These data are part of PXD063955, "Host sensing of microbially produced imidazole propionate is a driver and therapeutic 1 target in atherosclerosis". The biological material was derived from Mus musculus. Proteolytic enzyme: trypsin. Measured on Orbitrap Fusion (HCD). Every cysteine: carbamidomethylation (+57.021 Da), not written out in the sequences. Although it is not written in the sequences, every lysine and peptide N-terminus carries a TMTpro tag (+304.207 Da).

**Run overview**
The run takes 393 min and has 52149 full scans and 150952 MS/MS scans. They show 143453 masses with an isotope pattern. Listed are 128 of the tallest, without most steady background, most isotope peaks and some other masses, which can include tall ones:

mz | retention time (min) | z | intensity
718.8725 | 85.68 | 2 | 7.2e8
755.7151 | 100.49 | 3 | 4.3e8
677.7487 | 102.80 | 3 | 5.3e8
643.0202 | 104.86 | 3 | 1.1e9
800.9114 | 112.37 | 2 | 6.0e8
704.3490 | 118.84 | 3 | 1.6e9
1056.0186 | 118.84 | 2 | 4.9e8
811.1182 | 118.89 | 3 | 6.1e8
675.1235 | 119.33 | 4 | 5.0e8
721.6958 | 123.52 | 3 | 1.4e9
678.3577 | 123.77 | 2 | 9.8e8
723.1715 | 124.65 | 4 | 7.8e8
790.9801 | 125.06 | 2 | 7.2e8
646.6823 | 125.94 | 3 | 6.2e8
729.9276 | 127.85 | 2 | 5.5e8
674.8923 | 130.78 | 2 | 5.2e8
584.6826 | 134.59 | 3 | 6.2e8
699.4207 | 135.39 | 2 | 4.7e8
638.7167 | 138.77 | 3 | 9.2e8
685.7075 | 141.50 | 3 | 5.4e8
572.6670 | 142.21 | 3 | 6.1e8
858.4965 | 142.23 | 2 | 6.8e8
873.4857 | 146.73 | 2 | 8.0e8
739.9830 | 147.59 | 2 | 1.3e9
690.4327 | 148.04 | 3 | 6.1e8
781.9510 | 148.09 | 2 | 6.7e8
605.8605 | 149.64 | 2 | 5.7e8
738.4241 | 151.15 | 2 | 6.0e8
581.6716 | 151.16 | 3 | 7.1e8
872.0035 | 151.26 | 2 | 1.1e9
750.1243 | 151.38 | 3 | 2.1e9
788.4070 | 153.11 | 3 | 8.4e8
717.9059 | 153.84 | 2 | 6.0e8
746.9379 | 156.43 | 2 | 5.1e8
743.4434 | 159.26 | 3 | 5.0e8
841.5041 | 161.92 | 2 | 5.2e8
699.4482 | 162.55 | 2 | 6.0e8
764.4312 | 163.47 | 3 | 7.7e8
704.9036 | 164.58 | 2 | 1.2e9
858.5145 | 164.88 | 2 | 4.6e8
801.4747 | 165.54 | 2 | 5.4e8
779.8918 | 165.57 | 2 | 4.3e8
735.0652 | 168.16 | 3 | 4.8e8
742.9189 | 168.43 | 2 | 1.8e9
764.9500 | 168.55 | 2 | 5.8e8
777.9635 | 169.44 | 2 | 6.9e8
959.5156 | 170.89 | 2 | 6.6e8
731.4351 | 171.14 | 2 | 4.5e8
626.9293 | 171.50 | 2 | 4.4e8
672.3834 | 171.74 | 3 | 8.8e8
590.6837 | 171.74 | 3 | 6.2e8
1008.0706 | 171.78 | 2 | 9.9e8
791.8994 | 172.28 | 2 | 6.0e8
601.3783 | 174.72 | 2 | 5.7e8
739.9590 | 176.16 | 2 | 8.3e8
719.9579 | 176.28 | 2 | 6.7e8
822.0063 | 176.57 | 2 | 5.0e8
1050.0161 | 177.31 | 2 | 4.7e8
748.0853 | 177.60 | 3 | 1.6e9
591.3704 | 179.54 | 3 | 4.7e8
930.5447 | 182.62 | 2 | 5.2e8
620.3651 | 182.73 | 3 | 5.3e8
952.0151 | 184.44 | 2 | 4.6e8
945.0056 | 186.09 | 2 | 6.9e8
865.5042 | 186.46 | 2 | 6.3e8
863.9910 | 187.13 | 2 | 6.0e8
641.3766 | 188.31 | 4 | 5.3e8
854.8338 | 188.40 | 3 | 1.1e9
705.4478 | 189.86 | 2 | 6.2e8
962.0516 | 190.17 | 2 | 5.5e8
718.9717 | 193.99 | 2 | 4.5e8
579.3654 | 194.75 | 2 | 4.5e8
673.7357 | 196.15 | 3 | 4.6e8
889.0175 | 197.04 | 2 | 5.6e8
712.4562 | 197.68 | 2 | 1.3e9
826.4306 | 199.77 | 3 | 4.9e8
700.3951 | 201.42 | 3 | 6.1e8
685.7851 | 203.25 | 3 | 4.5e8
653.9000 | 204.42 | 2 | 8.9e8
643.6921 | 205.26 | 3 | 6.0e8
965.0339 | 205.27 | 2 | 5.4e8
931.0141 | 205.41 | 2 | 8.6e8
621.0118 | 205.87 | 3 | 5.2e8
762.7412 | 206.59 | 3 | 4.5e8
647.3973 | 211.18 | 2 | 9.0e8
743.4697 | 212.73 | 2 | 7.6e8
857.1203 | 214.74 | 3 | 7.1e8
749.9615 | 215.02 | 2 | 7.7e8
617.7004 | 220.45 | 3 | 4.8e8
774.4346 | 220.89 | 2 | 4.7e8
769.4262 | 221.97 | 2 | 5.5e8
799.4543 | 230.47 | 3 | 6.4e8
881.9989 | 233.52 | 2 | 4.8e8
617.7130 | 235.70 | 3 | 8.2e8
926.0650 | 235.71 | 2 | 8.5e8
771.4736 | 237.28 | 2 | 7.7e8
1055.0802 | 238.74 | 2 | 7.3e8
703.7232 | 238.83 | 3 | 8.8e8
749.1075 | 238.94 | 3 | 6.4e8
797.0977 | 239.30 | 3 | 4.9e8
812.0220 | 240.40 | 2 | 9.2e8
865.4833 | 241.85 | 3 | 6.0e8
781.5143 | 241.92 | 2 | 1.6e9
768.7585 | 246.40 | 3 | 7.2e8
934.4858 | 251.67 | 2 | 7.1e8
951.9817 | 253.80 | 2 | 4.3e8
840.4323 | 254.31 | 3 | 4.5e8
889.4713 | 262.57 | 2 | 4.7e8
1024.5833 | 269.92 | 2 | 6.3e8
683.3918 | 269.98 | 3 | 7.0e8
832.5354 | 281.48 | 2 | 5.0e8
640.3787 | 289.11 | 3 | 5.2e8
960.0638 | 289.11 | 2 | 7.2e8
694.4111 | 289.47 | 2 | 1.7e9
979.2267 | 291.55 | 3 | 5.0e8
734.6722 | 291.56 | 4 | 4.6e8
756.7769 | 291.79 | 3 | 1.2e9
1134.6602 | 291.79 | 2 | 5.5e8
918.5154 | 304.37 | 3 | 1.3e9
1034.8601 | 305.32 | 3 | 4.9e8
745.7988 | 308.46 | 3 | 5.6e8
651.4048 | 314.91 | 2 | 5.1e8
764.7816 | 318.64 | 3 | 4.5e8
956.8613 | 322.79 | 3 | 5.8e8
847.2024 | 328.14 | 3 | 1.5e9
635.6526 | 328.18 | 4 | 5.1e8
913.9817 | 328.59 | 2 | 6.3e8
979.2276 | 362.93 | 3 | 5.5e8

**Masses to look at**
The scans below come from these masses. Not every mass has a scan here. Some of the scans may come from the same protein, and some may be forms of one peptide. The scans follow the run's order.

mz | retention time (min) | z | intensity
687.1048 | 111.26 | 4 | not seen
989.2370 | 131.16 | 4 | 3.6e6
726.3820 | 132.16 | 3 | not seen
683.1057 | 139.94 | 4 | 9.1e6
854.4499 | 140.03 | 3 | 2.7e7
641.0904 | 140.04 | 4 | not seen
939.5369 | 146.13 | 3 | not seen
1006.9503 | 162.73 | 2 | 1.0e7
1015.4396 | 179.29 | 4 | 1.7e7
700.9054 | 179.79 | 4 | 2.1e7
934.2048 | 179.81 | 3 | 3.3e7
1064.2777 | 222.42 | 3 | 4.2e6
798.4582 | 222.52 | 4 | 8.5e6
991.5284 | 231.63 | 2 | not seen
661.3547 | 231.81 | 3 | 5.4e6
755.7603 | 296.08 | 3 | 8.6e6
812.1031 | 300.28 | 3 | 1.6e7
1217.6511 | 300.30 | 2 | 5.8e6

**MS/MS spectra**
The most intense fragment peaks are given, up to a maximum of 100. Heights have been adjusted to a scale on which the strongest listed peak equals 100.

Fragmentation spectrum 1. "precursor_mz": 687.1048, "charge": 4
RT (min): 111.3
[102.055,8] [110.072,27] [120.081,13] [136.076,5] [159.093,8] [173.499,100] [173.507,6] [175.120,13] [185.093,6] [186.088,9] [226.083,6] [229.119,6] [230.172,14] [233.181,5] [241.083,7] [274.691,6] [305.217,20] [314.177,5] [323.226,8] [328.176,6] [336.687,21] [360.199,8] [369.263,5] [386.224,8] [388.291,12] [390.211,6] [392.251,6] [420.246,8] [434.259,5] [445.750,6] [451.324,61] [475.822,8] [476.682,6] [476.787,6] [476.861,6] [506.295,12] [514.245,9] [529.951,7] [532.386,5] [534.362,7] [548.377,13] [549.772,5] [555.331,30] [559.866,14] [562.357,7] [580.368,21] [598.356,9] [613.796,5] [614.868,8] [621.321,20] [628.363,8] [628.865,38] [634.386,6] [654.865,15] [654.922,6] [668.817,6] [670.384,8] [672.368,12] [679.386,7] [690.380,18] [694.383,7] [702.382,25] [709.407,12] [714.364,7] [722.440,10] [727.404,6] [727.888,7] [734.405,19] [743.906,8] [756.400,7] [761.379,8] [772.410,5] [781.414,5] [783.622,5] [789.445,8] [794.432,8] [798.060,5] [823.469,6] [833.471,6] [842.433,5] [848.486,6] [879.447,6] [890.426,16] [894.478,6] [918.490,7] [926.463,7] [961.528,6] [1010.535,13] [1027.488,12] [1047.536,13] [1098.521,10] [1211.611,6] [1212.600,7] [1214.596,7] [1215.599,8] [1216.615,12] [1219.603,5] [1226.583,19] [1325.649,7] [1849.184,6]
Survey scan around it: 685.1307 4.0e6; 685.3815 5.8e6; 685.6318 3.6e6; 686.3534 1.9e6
Candidate: KQEDFM(ox)TTMDANEEK
Confidence in the match: 65%
Lower-ranked matches: KQEDFMTTM(ox)DANEEK 35%
Same sequence; the site is what is uncertain.
Source protein: Spectrin beta chain, non-erythrocytic 1 (Sptbn1, Q62261)
Explained peaks under the best match: 102.06 is immonium E; 120.08 is immonium F; 305.22 is tag ion; 369.26 is b1++; 451.32 is y1; 555.33 is b4++; 562.36 is y2-H2O; 580.37 is y2; 628.87 is b5++; 702.38 is b6++; 709.41 is y3; 743.91 is b7-H2O++; 794.43 is b8-H2O++; 894.48 is y5; 926.46 is b10++; 1325.65 is y9-NH3

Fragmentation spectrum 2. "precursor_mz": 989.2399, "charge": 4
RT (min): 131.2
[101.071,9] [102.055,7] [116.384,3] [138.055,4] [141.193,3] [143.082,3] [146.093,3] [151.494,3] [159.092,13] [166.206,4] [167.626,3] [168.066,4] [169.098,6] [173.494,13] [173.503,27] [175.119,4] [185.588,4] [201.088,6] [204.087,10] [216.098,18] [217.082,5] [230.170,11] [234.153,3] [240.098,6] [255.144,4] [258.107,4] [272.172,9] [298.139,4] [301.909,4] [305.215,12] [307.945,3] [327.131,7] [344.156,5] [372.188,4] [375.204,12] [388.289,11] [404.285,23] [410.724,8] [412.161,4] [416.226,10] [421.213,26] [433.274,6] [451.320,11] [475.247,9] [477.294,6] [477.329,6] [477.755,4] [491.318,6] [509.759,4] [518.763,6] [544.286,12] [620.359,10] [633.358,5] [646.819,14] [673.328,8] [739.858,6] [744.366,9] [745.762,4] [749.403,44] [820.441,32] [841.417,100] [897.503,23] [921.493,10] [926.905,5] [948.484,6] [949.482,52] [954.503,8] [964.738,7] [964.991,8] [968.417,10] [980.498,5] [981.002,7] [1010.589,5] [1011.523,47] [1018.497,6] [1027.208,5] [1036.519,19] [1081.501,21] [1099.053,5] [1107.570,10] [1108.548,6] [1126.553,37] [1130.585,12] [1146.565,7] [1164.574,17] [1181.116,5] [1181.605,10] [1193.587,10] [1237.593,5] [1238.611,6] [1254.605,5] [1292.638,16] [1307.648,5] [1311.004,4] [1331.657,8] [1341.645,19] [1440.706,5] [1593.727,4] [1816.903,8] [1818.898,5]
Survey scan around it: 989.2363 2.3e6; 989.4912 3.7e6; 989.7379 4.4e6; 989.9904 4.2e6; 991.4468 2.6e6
Candidate: VSEEAESQQWDTSKGDQVSQN(deam)GLPAEQGSPR
Confidence in the match: 99%
Source protein: Spectrin beta chain, non-erythrocytic 1 (Sptbn1, Q62261)
Explained peaks: 101.07 is immonium Q; 102.06 is immonium E; 159.09 is immonium W; 169.10 is int. PA; 175.12 is y1; 201.09 is int. EA; 216.10 is int. SQ; 217.08 is int. SE; 240.10 is int. EQ-H2O; 255.14 is y2-NH3; 258.11 is int. EQ; 272.17 is y2; 298.14 is int. PAE; 305.22 is tag ion; 344.16 is int. SQQ; 404.29 is b1; 416.23 is y4; 421.21 is y8++; 477.76 is y9++; 491.32 is b2; 544.29 is y5; 620.36 is b3; 673.33 is y6; 744.37 is y7; 749.40 is b4; 820.44 is b5; 841.42 is y8; 921.49 is a6; 949.48 is b6; 954.50 is y9; 1011.52 is y10; 1018.50 is b7-H2O; 1036.52 is b7; 1099.05 is b14-NH3++; 1107.57 is b14++; 1108.55 is y11-H2O; 1126.55 is y11; 1130.59 is y19++; 1146.57 is b8-H2O; 1164.57 is b8; 1181.12 is y20++; 1193.59 is b16++; 1237.59 is y12-NH3; 1238.61 is y21++; 1254.61 is y12; 1292.64 is b9; 1331.66 is y22++; 1341.65 is y13; 1440.71 is y14; 1593.73 is b11

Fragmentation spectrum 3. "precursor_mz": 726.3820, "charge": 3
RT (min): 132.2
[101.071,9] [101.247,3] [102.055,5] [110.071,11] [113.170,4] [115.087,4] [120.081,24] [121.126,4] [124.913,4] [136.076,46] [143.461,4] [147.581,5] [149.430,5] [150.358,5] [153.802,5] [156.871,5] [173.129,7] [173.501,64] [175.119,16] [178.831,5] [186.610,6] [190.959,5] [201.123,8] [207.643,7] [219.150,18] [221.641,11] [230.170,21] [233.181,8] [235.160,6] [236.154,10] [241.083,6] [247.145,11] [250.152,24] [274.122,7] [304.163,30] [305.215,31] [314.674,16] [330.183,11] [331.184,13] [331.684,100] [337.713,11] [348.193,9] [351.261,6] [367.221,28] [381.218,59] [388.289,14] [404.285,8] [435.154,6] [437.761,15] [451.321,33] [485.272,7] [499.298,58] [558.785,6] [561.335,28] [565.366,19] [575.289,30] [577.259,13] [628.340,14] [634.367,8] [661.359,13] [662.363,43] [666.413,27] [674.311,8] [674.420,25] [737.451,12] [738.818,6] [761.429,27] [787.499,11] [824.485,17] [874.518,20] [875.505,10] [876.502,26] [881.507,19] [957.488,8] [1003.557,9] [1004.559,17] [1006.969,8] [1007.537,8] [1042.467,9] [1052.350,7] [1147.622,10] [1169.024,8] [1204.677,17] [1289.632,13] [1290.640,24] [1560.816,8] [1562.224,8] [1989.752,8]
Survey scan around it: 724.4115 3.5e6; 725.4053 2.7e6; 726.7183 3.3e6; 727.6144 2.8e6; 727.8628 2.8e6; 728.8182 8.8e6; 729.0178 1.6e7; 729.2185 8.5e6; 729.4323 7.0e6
Candidate: GHYVLCDFGSATNK
Confidence in the match: 99%
Source protein: AP2-associated protein kinase 1 (Aak1, Q3UHJ0)
Explained peaks: 110.07 is immonium H; 120.08 is immonium F; 136.08 is immonium Y; 250.15 is b2++; 274.12 is int. LC; 305.22 is tag ion; 331.68 is b3++; 381.22 is b4++; 437.76 is b5++; 451.32 is y1; 499.30 is b2; 565.37 is y2; 575.29 is b7++; 634.37 is a3; 662.36 is b3; 666.41 is y3; 737.45 is y4; 761.43 is b4; 824.49 is y5; 874.52 is b5; 881.51 is y6

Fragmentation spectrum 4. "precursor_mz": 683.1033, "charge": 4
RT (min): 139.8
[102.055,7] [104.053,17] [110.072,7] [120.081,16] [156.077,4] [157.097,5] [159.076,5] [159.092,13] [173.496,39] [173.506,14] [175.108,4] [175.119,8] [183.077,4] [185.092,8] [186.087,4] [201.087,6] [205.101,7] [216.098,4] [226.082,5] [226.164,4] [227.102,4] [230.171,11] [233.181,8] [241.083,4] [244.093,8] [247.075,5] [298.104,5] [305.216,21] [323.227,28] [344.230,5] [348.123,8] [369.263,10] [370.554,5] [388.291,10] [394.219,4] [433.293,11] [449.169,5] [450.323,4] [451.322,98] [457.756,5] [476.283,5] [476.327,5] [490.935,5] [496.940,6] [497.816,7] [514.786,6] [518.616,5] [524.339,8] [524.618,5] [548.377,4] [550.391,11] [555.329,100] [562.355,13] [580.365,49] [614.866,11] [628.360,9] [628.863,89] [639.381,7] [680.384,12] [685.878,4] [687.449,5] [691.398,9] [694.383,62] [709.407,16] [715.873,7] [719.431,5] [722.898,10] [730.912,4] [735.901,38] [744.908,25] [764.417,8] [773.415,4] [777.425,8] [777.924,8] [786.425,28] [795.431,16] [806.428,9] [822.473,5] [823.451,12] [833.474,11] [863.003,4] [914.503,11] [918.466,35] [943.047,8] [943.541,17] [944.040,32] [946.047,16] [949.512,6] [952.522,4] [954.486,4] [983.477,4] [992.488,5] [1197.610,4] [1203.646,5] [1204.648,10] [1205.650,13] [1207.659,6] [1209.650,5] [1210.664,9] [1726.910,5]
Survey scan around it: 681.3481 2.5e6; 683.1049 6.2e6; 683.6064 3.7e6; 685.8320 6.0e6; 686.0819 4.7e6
Candidate: KQEDFMTTMDANEEK
Confidence in the match: 99%
Source protein: Spectrin beta chain, non-erythrocytic 1 (Sptbn1, Q62261)
Explained peaks: 102.06 is immonium E; 104.05 is immonium M; 120.08 is immonium F; 186.09 is int. AN; 216.10 is int. NE-CO; 226.08 is int. NE-H2O; 226.16 is y1++; 244.09 is int. NE; 247.08 is int. MD; 305.22 is tag ion; 348.12 is int. TMD; 369.26 is b1++; 433.29 is b2++; 449.17 is int. TTMD; 451.32 is y1; 497.82 is b3++; 555.33 is b4++; 562.36 is y2-H2O; 580.37 is y2; 628.86 is b5++; 691.40 is y3-H2O; 694.38 is b6++; 709.41 is y3; 735.90 is b7-H2O++; 744.91 is b7++; 786.43 is b8-H2O++; 795.43 is b8++; 806.43 is y4-NH3; 823.45 is y4; 918.47 is b10++; 992.49 is y6-NH3

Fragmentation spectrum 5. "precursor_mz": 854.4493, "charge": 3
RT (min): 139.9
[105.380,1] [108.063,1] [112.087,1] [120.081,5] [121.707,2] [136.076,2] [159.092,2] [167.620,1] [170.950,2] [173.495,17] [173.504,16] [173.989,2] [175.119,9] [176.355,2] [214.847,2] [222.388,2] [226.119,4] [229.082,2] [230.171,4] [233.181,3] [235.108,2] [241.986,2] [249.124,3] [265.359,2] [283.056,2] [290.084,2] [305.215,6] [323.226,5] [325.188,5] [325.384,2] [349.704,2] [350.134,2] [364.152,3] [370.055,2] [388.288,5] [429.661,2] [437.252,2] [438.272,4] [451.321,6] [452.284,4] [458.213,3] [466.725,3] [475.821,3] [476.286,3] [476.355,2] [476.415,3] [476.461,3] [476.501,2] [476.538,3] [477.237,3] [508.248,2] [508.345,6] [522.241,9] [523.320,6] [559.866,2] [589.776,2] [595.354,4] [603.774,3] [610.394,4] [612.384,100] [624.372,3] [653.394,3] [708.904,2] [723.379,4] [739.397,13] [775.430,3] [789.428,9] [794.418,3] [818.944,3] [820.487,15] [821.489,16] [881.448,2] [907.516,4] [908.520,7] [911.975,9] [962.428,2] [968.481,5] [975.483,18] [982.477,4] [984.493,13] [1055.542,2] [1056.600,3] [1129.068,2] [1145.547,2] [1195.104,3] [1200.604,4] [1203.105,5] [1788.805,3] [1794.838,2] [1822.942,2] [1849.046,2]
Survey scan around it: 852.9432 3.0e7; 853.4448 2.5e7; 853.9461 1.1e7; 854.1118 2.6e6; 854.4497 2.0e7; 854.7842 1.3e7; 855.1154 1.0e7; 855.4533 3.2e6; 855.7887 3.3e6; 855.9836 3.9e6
Candidate: FATDGEGYKPCDPQVIR
Confidence in the match: 99%
Source protein: Spectrin beta chain, non-erythrocytic 1 (Sptbn1, Q62261)
Explained peaks: 112.09 is immonium R-NH3; 120.08 is immonium F; 136.08 is immonium Y; 175.12 is y1; 226.12 is int. PQ; 305.22 is tag ion; 325.19 is int. PQV; 350.13 is int. EGY; 438.27 is int. PQVI; 452.28 is b1; 523.32 is b2; 595.35 is y5-NH3; 612.38 is y5; 624.37 is b3; 653.39 is int. GYK; 708.90 is y9++; 739.40 is b4; 789.43 is b9++; 818.94 is y11++; 911.98 is y13++; 975.48 is b12++; 982.48 is b7; 984.49 is y8; 1055.54 is y16++; 1129.07 is b15-NH3++; 1145.55 is b8; 1822.94 is y13

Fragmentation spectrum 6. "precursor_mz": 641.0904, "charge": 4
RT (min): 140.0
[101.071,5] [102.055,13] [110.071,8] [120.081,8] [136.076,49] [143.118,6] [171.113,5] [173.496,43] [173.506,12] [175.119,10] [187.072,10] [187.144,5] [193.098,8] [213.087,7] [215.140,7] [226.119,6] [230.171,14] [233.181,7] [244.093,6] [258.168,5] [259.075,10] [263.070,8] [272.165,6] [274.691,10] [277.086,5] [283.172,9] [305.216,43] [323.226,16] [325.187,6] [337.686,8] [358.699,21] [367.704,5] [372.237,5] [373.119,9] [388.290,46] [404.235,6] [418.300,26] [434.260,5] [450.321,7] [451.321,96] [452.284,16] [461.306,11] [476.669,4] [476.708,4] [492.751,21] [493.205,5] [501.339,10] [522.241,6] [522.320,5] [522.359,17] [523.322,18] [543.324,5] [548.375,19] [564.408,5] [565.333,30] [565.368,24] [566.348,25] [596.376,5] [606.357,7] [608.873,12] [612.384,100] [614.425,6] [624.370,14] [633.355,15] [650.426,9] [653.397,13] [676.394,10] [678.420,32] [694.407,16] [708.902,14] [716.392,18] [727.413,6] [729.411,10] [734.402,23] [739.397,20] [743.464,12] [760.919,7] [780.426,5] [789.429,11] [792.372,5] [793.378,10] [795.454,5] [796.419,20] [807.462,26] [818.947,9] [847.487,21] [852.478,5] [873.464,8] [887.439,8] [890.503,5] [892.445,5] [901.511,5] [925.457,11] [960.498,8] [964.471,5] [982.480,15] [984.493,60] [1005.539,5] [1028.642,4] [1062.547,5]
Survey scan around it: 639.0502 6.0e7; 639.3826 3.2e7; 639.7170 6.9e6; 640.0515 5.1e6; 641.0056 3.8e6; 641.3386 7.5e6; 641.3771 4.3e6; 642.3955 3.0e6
The same neutral mass as scan 5, at another charge and at about the same time. Shared peaks include that scan's b4, b7, b9++, y1, y5, y8, y9++ and y11++.
Candidate: FATDGEGYKPCDPQVIR
Confidence in the match: 99%
Source protein: Spectrin beta chain, non-erythrocytic 1 (Sptbn1, Q62261)
Explained peaks: 101.07 is immonium Q; 102.06 is immonium E; 120.08 is immonium F; 136.08 is immonium Y; 175.12 is y1; 244.09 is int. GEG; 258.17 is y4++; 305.22 is tag ion; 325.19 is int. PQV; 373.12 is int. PCD; 452.28 is b1; 492.75 is y8++; 523.32 is b2; 596.38 is a3; 606.36 is b3-H2O; 612.38 is y5; 624.37 is b3; 653.40 is int. GYK; 708.90 is y9++; 727.41 is y6; 739.40 is b4; 780.43 is b9-H2O++; 789.43 is b9++; 796.42 is b5; 818.95 is y11++; 887.44 is y7; 925.46 is b6; 964.47 is b7-H2O; 982.48 is b7; 984.49 is y8
Likely interfering peptide: LM(ox)IEM(ox)DGTENK [z=3] - 451.32 is y1; 565.33 is b2; 565.37 is y2; 678.42 is b3; 694.41 is y3; 795.45 is y4; 807.46 is b4; 852.48 is y5

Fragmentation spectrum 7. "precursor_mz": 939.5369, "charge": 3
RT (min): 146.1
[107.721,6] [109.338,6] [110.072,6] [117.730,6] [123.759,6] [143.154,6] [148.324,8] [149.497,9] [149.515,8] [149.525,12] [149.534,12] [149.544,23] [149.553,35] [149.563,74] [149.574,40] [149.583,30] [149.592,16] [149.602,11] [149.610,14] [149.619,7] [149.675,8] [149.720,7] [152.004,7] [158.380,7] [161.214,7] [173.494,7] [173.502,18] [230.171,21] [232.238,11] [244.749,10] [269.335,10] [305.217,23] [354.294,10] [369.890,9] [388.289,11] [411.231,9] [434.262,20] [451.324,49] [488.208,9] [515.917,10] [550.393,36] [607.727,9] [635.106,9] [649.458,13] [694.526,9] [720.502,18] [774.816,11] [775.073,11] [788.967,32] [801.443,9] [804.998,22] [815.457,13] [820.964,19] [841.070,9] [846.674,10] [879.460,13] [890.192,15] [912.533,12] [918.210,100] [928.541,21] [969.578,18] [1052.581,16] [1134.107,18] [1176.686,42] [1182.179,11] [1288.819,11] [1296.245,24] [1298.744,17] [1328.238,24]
Candidate: EGM(ox)QLISEKPETEAVVK
Confidence in the match: 99%
Source protein: Spectrin beta chain, non-erythrocytic 1 (Sptbn1, Q62261)
Explained peaks: 305.22 is tag ion; 434.26 is b1; 451.32 is y1; 550.39 is y2; 649.46 is y3; 720.50 is y4; 805.00 is y9++; 815.46 is b5-CH4SO; 820.96 is b9++; 879.46 is b5; 918.21 is p-CH4SO+++; 928.54 is b6-CH4SO; 969.58 is y12++; 1134.11 is b15++; 1176.69 is y8

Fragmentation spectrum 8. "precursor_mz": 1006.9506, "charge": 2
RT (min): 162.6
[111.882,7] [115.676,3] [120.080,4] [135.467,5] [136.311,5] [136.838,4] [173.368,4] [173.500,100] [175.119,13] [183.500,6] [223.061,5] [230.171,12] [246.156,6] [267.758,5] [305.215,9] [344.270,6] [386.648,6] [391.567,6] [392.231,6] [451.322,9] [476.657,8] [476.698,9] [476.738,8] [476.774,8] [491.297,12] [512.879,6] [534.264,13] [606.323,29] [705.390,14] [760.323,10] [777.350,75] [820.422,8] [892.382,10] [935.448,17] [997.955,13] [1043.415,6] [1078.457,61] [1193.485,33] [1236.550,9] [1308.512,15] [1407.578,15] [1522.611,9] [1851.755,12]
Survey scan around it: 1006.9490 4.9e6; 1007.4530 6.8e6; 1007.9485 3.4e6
Candidate: WDVDDWDNENSSAR
Confidence in the match: 99%
Source protein: Spectrin beta chain, non-erythrocytic 1 (Sptbn1, Q62261)
Explained peaks: 175.12 is y1; 246.16 is y2; 305.22 is tag ion; 491.30 is b1; 534.26 is y5; 606.32 is b2; 705.39 is b3; 760.32 is y7-NH3; 777.35 is y7; 820.42 is b4; 892.38 is y8; 935.45 is b5; 997.96 is p-H2O++; 1078.46 is y9; 1193.49 is y10; 1236.55 is b7; 1308.51 is y11; 1407.58 is y12; 1522.61 is y13

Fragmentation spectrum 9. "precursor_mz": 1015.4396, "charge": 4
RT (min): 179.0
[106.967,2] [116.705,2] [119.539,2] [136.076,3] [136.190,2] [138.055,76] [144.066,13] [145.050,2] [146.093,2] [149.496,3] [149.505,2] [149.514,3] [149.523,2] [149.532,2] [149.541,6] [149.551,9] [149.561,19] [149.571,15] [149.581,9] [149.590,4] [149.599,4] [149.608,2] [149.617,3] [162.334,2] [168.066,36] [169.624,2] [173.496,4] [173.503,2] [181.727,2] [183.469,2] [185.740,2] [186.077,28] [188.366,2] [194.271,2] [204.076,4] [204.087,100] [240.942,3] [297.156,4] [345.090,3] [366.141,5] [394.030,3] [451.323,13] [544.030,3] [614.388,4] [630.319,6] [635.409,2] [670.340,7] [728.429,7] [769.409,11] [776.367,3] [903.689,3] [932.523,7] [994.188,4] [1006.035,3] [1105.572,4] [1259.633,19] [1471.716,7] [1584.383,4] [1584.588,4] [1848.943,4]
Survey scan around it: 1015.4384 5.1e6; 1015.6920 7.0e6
Candidate: no confident match

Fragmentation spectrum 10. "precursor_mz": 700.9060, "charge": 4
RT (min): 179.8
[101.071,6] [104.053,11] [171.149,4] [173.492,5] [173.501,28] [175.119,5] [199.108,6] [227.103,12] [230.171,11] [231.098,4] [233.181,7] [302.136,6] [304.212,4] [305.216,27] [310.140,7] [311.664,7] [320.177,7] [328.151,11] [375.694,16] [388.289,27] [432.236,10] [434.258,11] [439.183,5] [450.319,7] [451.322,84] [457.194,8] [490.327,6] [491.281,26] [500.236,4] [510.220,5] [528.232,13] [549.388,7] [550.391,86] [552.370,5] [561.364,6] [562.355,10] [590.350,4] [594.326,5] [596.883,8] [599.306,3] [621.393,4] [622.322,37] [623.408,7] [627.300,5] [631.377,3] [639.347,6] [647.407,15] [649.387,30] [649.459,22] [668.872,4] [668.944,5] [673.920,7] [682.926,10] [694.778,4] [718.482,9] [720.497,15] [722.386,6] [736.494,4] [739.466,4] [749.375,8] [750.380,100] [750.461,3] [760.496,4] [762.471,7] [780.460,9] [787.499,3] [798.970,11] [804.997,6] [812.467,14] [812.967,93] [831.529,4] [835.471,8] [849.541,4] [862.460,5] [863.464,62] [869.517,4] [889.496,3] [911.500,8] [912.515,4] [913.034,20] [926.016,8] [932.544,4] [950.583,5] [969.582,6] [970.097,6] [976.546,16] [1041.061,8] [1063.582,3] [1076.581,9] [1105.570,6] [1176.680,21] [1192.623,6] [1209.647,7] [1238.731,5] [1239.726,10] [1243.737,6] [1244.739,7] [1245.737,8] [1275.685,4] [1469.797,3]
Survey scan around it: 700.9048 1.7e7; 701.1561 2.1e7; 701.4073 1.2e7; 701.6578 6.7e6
Relative to scan 7, the neutral mass is about 15.99 Da lighter. Shared peaks include scan 7's b1, y1, y2, y3, y4, y8, y9++ and y12++. Shifted by that mass, divided by the ion's charge: that scan's b5 to 863.46, b9++ to 812.97.
Candidate: EGMQLISEKPETEAVVK
Confidence in the match: 99%
Source protein: Spectrin beta chain, non-erythrocytic 1 (Sptbn1, Q62261)
Explained peaks: 101.07 is immonium Q; 104.05 is immonium M; 199.11 is int. PE-CO; 227.10 is int. PE; 231.10 is int. ET; 302.14 is int. TEA; 305.22 is tag ion; 310.14 is int. PET-H2O; 328.15 is int. PET; 434.26 is b1; 451.32 is y1; 457.19 is int. PETE; 491.28 is b2; 528.23 is int. PETEA; 550.39 is y2; 562.36 is int. EK; 594.33 is a3; 622.32 is b3; 627.30 is int. PETEAV; 631.38 is int. SEK-H2O; 649.39 is int. SEK; 649.46 is y3; 720.50 is y4; 722.39 is a4; 750.38 is b4; 762.47 is int. ISEK; 805.00 is y9++; 812.97 is b9++; 831.53 is y5-H2O; 835.47 is a5; 849.54 is y5; 863.46 is b5; 869.52 is y10++; 913.03 is y11++; 926.02 is b11++; 950.58 is y6; 969.58 is y12++; 976.55 is b6; 1041.06 is b13++; 1063.58 is b7; 1076.58 is b14++; 1176.68 is y8; 1192.62 is b8

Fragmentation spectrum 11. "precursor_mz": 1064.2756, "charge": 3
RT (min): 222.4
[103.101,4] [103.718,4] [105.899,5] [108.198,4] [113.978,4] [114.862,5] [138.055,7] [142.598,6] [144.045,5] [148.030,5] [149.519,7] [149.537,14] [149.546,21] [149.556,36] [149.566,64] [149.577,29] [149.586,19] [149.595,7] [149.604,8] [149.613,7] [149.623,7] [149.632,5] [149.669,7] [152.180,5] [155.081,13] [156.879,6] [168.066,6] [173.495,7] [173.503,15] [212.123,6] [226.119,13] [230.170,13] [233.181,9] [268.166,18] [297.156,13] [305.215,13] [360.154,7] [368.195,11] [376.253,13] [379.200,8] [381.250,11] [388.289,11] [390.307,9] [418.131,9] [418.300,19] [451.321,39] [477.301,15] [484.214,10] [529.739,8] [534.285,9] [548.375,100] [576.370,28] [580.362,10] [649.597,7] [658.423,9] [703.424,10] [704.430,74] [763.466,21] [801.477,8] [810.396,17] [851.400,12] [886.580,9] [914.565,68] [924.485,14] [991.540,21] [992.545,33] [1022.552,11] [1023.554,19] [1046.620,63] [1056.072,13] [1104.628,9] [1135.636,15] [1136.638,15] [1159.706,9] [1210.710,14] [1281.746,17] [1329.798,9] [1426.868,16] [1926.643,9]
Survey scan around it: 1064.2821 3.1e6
Candidate: ATVQPLPQAAGPSNQPGLLPSVSQPK
Confidence in the match: 99%
Source protein: AP2-associated protein kinase 1 (Aak1, Q3UHJ0)
Explained peaks: 155.08 is int. GP; 226.12 is int. QP; 268.17 is int. PGL; 297.16 is int. PQA; 305.22 is tag ion; 368.20 is int. PQAA; 376.25 is b1; 381.25 is int. PGLL; 451.32 is y1; 477.30 is b2; 548.38 is y2; 576.37 is b3; 580.36 is y8++; 658.42 is y3-H2O; 704.43 is b4; 763.47 is y4; 801.48 is b5; 914.57 is b6; 1046.62 is y7; 1159.71 is y8; 1210.71 is b9; 1281.75 is b10; 1329.80 is y10; 1426.87 is y11
Likely interfering peptide: NDFEIVLPENAEK [z=2] - 534.29 is b2; 810.40 is b4; 991.54 is y6; 1022.55 is b6; 1104.63 is y7; 1135.64 is b7

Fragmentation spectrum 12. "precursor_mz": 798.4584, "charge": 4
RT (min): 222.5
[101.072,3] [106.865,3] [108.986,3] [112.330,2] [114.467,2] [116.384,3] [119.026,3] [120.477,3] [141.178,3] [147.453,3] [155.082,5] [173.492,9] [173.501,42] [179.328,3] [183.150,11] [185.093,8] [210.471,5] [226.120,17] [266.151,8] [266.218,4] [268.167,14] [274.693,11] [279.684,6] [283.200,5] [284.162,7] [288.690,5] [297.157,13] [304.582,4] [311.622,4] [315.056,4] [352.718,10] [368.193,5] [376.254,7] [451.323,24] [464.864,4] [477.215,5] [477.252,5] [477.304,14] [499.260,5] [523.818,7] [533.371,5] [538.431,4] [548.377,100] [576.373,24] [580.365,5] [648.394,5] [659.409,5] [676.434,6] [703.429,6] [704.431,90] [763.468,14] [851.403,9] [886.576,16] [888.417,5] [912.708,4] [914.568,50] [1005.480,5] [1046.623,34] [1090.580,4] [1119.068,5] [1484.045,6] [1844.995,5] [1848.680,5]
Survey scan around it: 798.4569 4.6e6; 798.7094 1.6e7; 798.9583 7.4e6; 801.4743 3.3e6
The same neutral mass as scan 11, in a different charge state and at about the same time. Shared peaks include that scan's b3, b4, b6, y1, y2, y4, y7 and y8++.
Candidate: ATVQPLPQAAGPSNQPGLLPSVSQPK
Confidence in the match: 90%
Source protein: AP2-associated protein kinase 1 (Aak1, Q3UHJ0)
Explained peaks: 101.07 is immonium Q; 155.08 is int. GP; 185.09 is int. PS; 226.12 is int. QP; 266.15 is int. PSV-H2O; 268.17 is int. PGL; 274.69 is y2++; 284.16 is int. PSV; 297.16 is int. PQA; 368.19 is int. PQAA; 376.25 is b1; 451.32 is y1; 477.30 is b2; 523.82 is y7++; 548.38 is y2; 576.37 is b3; 580.37 is y8++; 659.41 is y3-NH3; 676.43 is y3; 704.43 is b4; 763.47 is y4; 886.58 is a6; 914.57 is b6; 1046.62 is y7; 1845.00 is b16-NH3

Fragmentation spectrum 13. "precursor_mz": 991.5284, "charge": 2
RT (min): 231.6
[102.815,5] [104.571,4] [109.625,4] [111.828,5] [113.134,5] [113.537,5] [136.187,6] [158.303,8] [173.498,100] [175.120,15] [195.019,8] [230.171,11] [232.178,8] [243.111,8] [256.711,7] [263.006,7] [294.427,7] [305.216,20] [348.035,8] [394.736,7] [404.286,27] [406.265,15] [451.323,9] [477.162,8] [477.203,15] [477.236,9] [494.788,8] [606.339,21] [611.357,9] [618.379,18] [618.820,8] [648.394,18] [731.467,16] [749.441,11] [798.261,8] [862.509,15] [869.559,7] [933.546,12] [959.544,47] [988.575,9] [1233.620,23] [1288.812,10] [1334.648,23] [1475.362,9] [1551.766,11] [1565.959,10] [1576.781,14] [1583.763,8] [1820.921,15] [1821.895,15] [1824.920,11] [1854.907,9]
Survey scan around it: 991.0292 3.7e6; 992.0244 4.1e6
Candidate: TLETPAAQMEGFLNR
Confidence in the match: 90%
Source protein: Spectrin beta chain, non-erythrocytic 1 (Sptbn1, Q62261)
Explained peaks: 175.12 is y1; 305.22 is tag ion; 406.27 is b1; 606.34 is y5; 648.39 is b3; 749.44 is b4; 988.58 is b7; 1233.62 is y11; 1334.65 is y12; 1576.78 is y14

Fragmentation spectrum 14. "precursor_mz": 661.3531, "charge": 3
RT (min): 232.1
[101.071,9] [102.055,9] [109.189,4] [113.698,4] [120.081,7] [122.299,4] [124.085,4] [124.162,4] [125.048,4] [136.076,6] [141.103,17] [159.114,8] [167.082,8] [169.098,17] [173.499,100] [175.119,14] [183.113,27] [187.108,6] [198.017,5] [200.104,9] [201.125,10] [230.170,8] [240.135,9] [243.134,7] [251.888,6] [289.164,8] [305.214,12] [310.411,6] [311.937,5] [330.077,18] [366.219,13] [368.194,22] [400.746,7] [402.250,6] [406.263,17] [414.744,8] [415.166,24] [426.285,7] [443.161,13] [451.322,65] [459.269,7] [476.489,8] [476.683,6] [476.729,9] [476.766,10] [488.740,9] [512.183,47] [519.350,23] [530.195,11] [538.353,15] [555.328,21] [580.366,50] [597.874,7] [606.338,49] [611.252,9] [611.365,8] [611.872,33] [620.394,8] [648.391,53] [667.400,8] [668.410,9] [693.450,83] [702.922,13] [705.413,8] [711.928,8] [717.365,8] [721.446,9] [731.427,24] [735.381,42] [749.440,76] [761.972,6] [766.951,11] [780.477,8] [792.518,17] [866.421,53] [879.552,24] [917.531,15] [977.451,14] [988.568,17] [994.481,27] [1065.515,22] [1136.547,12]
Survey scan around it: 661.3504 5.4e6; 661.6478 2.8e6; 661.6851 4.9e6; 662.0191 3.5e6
The same neutral mass as scan 13, in a different charge state. The peaks in common include that scan's b1, b3, b4, b7, y1 and y5.
Candidate: TLETPAAQMEGFLNR
Confidence in the match: 99%
Source protein: Spectrin beta chain, non-erythrocytic 1 (Sptbn1, Q62261)
Explained peaks: 101.07 is immonium Q; 102.06 is immonium E; 120.08 is immonium F; 175.12 is y1; 240.14 is int. PAA; 289.16 is y2; 305.21 is tag ion; 368.19 is y6++; 402.25 is y3; 406.26 is b1; 488.74 is y8-H2O++; 519.35 is b2; 606.34 is y5; 620.39 is a3; 648.39 is b3; 717.37 is y6-H2O; 721.45 is a4; 731.43 is b4-H2O; 735.38 is y6; 749.44 is b4; 866.42 is y7; 917.53 is b6; 977.45 is y8-NH3; 988.57 is b7; 994.48 is y8; 1065.52 is y9; 1136.55 is y10

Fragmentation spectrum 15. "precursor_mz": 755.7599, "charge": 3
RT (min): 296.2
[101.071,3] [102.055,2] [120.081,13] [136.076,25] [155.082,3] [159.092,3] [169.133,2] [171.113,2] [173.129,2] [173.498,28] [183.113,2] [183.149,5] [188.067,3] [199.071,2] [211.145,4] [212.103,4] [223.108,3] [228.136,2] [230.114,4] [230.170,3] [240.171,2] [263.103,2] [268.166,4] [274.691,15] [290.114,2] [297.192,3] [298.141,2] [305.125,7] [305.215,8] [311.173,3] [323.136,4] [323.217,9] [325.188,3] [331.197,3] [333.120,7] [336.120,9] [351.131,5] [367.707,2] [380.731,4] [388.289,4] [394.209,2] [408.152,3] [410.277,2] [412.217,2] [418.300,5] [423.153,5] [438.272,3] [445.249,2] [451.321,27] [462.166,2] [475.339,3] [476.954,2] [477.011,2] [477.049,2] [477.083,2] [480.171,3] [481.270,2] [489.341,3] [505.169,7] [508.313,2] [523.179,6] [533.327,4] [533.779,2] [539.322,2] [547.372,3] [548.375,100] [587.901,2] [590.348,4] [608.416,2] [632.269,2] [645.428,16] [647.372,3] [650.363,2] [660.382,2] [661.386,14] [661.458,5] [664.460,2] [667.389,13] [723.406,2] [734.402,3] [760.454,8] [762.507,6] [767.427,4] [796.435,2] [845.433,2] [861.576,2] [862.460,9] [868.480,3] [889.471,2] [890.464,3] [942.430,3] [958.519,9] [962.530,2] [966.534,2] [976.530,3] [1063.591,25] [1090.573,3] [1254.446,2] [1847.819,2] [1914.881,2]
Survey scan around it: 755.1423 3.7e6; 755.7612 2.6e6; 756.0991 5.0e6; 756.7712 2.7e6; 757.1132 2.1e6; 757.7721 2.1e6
Candidate: ADVAVESLIPGLEPPVAQR
Confidence in the match: 90%
Source protein: AP2-associated protein kinase 1 (Aak1, Q3UHJ0)
Explained peaks: 101.07 is immonium Q; 102.06 is immonium E; 305.22 is tag ion; 590.35 is b3; 650.36 is y6-NH3; 661.39 is b4; 667.39 is y6; 760.45 is b5; 796.44 is y7; 958.52 is b7-H2O; 966.53 is y9; 976.53 is b7; 1063.59 is y10

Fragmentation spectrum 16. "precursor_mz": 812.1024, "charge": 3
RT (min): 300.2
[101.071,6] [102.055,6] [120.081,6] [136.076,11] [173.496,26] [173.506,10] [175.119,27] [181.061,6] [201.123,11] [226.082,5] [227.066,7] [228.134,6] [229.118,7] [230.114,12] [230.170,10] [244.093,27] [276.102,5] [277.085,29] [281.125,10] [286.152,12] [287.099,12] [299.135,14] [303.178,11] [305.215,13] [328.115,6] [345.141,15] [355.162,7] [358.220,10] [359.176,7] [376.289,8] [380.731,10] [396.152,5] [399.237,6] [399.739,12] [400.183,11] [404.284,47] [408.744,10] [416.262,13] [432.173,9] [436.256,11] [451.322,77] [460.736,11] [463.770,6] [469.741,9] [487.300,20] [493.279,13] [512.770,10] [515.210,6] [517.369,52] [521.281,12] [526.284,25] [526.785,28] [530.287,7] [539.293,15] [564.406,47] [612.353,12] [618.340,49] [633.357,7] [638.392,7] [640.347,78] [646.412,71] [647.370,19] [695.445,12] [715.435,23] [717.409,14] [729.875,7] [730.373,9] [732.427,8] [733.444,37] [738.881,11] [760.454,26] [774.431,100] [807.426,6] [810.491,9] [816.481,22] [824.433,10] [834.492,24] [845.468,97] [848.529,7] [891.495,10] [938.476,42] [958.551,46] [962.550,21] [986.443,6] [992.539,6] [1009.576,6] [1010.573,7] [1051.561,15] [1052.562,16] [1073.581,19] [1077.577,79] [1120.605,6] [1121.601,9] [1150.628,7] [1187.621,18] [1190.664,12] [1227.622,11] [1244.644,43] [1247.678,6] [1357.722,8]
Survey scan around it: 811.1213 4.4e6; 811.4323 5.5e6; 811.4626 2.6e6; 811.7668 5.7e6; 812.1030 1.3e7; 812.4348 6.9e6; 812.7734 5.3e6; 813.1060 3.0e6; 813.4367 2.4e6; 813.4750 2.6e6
Candidate: VIESTQDLGNDLAGVMALQR
Confidence in the match: 99%
Source protein: Spectrin beta chain, non-erythrocytic 1 (Sptbn1, Q62261)
Explained peaks: 101.07 is immonium Q; 102.06 is immonium E; 175.12 is y1; 201.12 is int. DL-CO; 228.13 is int. AGV; 229.12 is int. DL; 230.11 is int. TQ; 244.09 is int. QD; 286.15 is y2-NH3; 287.10 is int. GND; 303.18 is y2; 305.22 is tag ion; 345.14 is int. TQD; 359.18 is int. AGVM; 376.29 is a1; 399.24 is y3-NH3; 400.18 is int. DLGN; 404.28 is b1; 416.26 is y3; 432.17 is int. STQD; 487.30 is y4; 517.37 is b2; 618.34 is y5; 646.41 is b3; 715.44 is b4-H2O; 717.41 is y6; 733.44 is b4; 774.43 is y7; 816.48 is b5-H2O; 834.49 is b5; 845.47 is y8; 958.55 is y9; 962.55 is b6; 1073.58 is y10; 1077.58 is b7; 1187.62 is y11; 1190.66 is b8; 1227.62 is y12-NH3; 1244.64 is y12; 1247.68 is b9; 1357.72 is y13
Likely interfering peptide: MGFPSNIVDSAAENMIK [z=3] - 451.32 is y1; 493.28 is b2; 564.41 is y2; 640.35 is b3; 695.45 is y3; 824.43 is b5; 938.48 is b6; 1009.58 is y6; 1051.56 is b7; 1150.63 is b8

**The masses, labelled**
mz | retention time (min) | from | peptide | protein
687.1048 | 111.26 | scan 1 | KQEDFM(ox)TTMDANEEK (site uncertain) | Sptbn1
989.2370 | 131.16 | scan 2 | VSEEAESQQWDTSKGDQVSQN(deam)GLPAEQGSPR | Sptbn1
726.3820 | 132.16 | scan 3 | GHYVLCDFGSATNK | Aak1
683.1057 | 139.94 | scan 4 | KQEDFMTTMDANEEK | Sptbn1
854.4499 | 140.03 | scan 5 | FATDGEGYKPCDPQVIR | Sptbn1
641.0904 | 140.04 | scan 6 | FATDGEGYKPCDPQVIR | Sptbn1
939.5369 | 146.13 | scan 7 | EGM(ox)QLISEKPETEAVVK | Sptbn1
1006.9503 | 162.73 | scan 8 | WDVDDWDNENSSAR | Sptbn1
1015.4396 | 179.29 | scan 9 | no label | -
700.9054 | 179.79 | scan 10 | EGMQLISEKPETEAVVK | Sptbn1
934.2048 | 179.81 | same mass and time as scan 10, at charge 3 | EGMQLISEKPETEAVVK | Sptbn1
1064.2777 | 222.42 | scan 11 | ATVQPLPQAAGPSNQPGLLPSVSQPK | Aak1
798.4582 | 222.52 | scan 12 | ATVQPLPQAAGPSNQPGLLPSVSQPK | Aak1
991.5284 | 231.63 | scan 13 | TLETPAAQMEGFLNR | Sptbn1
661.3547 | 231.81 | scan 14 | TLETPAAQMEGFLNR | Sptbn1
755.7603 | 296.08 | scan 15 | ADVAVESLIPGLEPPVAQR | Aak1
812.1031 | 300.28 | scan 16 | VIESTQDLGNDLAGVMALQR | Sptbn1
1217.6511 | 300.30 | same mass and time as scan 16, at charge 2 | VIESTQDLGNDLAGVMALQR | Sptbn1

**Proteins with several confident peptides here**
- Scans 1, 2, 4, 5, 6, 7, 8, 10, 13, 14 and 16: 7 peptides of Spectrin beta chain, non-erythrocytic 1 (Sptbn1, Q62261). These scans cover residues 25-38, 594-610, 977-996, 1210-1224, 1336-1352, 2109-2139 and 2191-2205 of its 2363 residues.
- Scans 3, 11, 12 and 15: 3 peptides of AP2-associated protein kinase 1 (Aak1, Q3UHJ0). These scans cover residues 188-201, 394-419 and 823-841 of its 959 residues.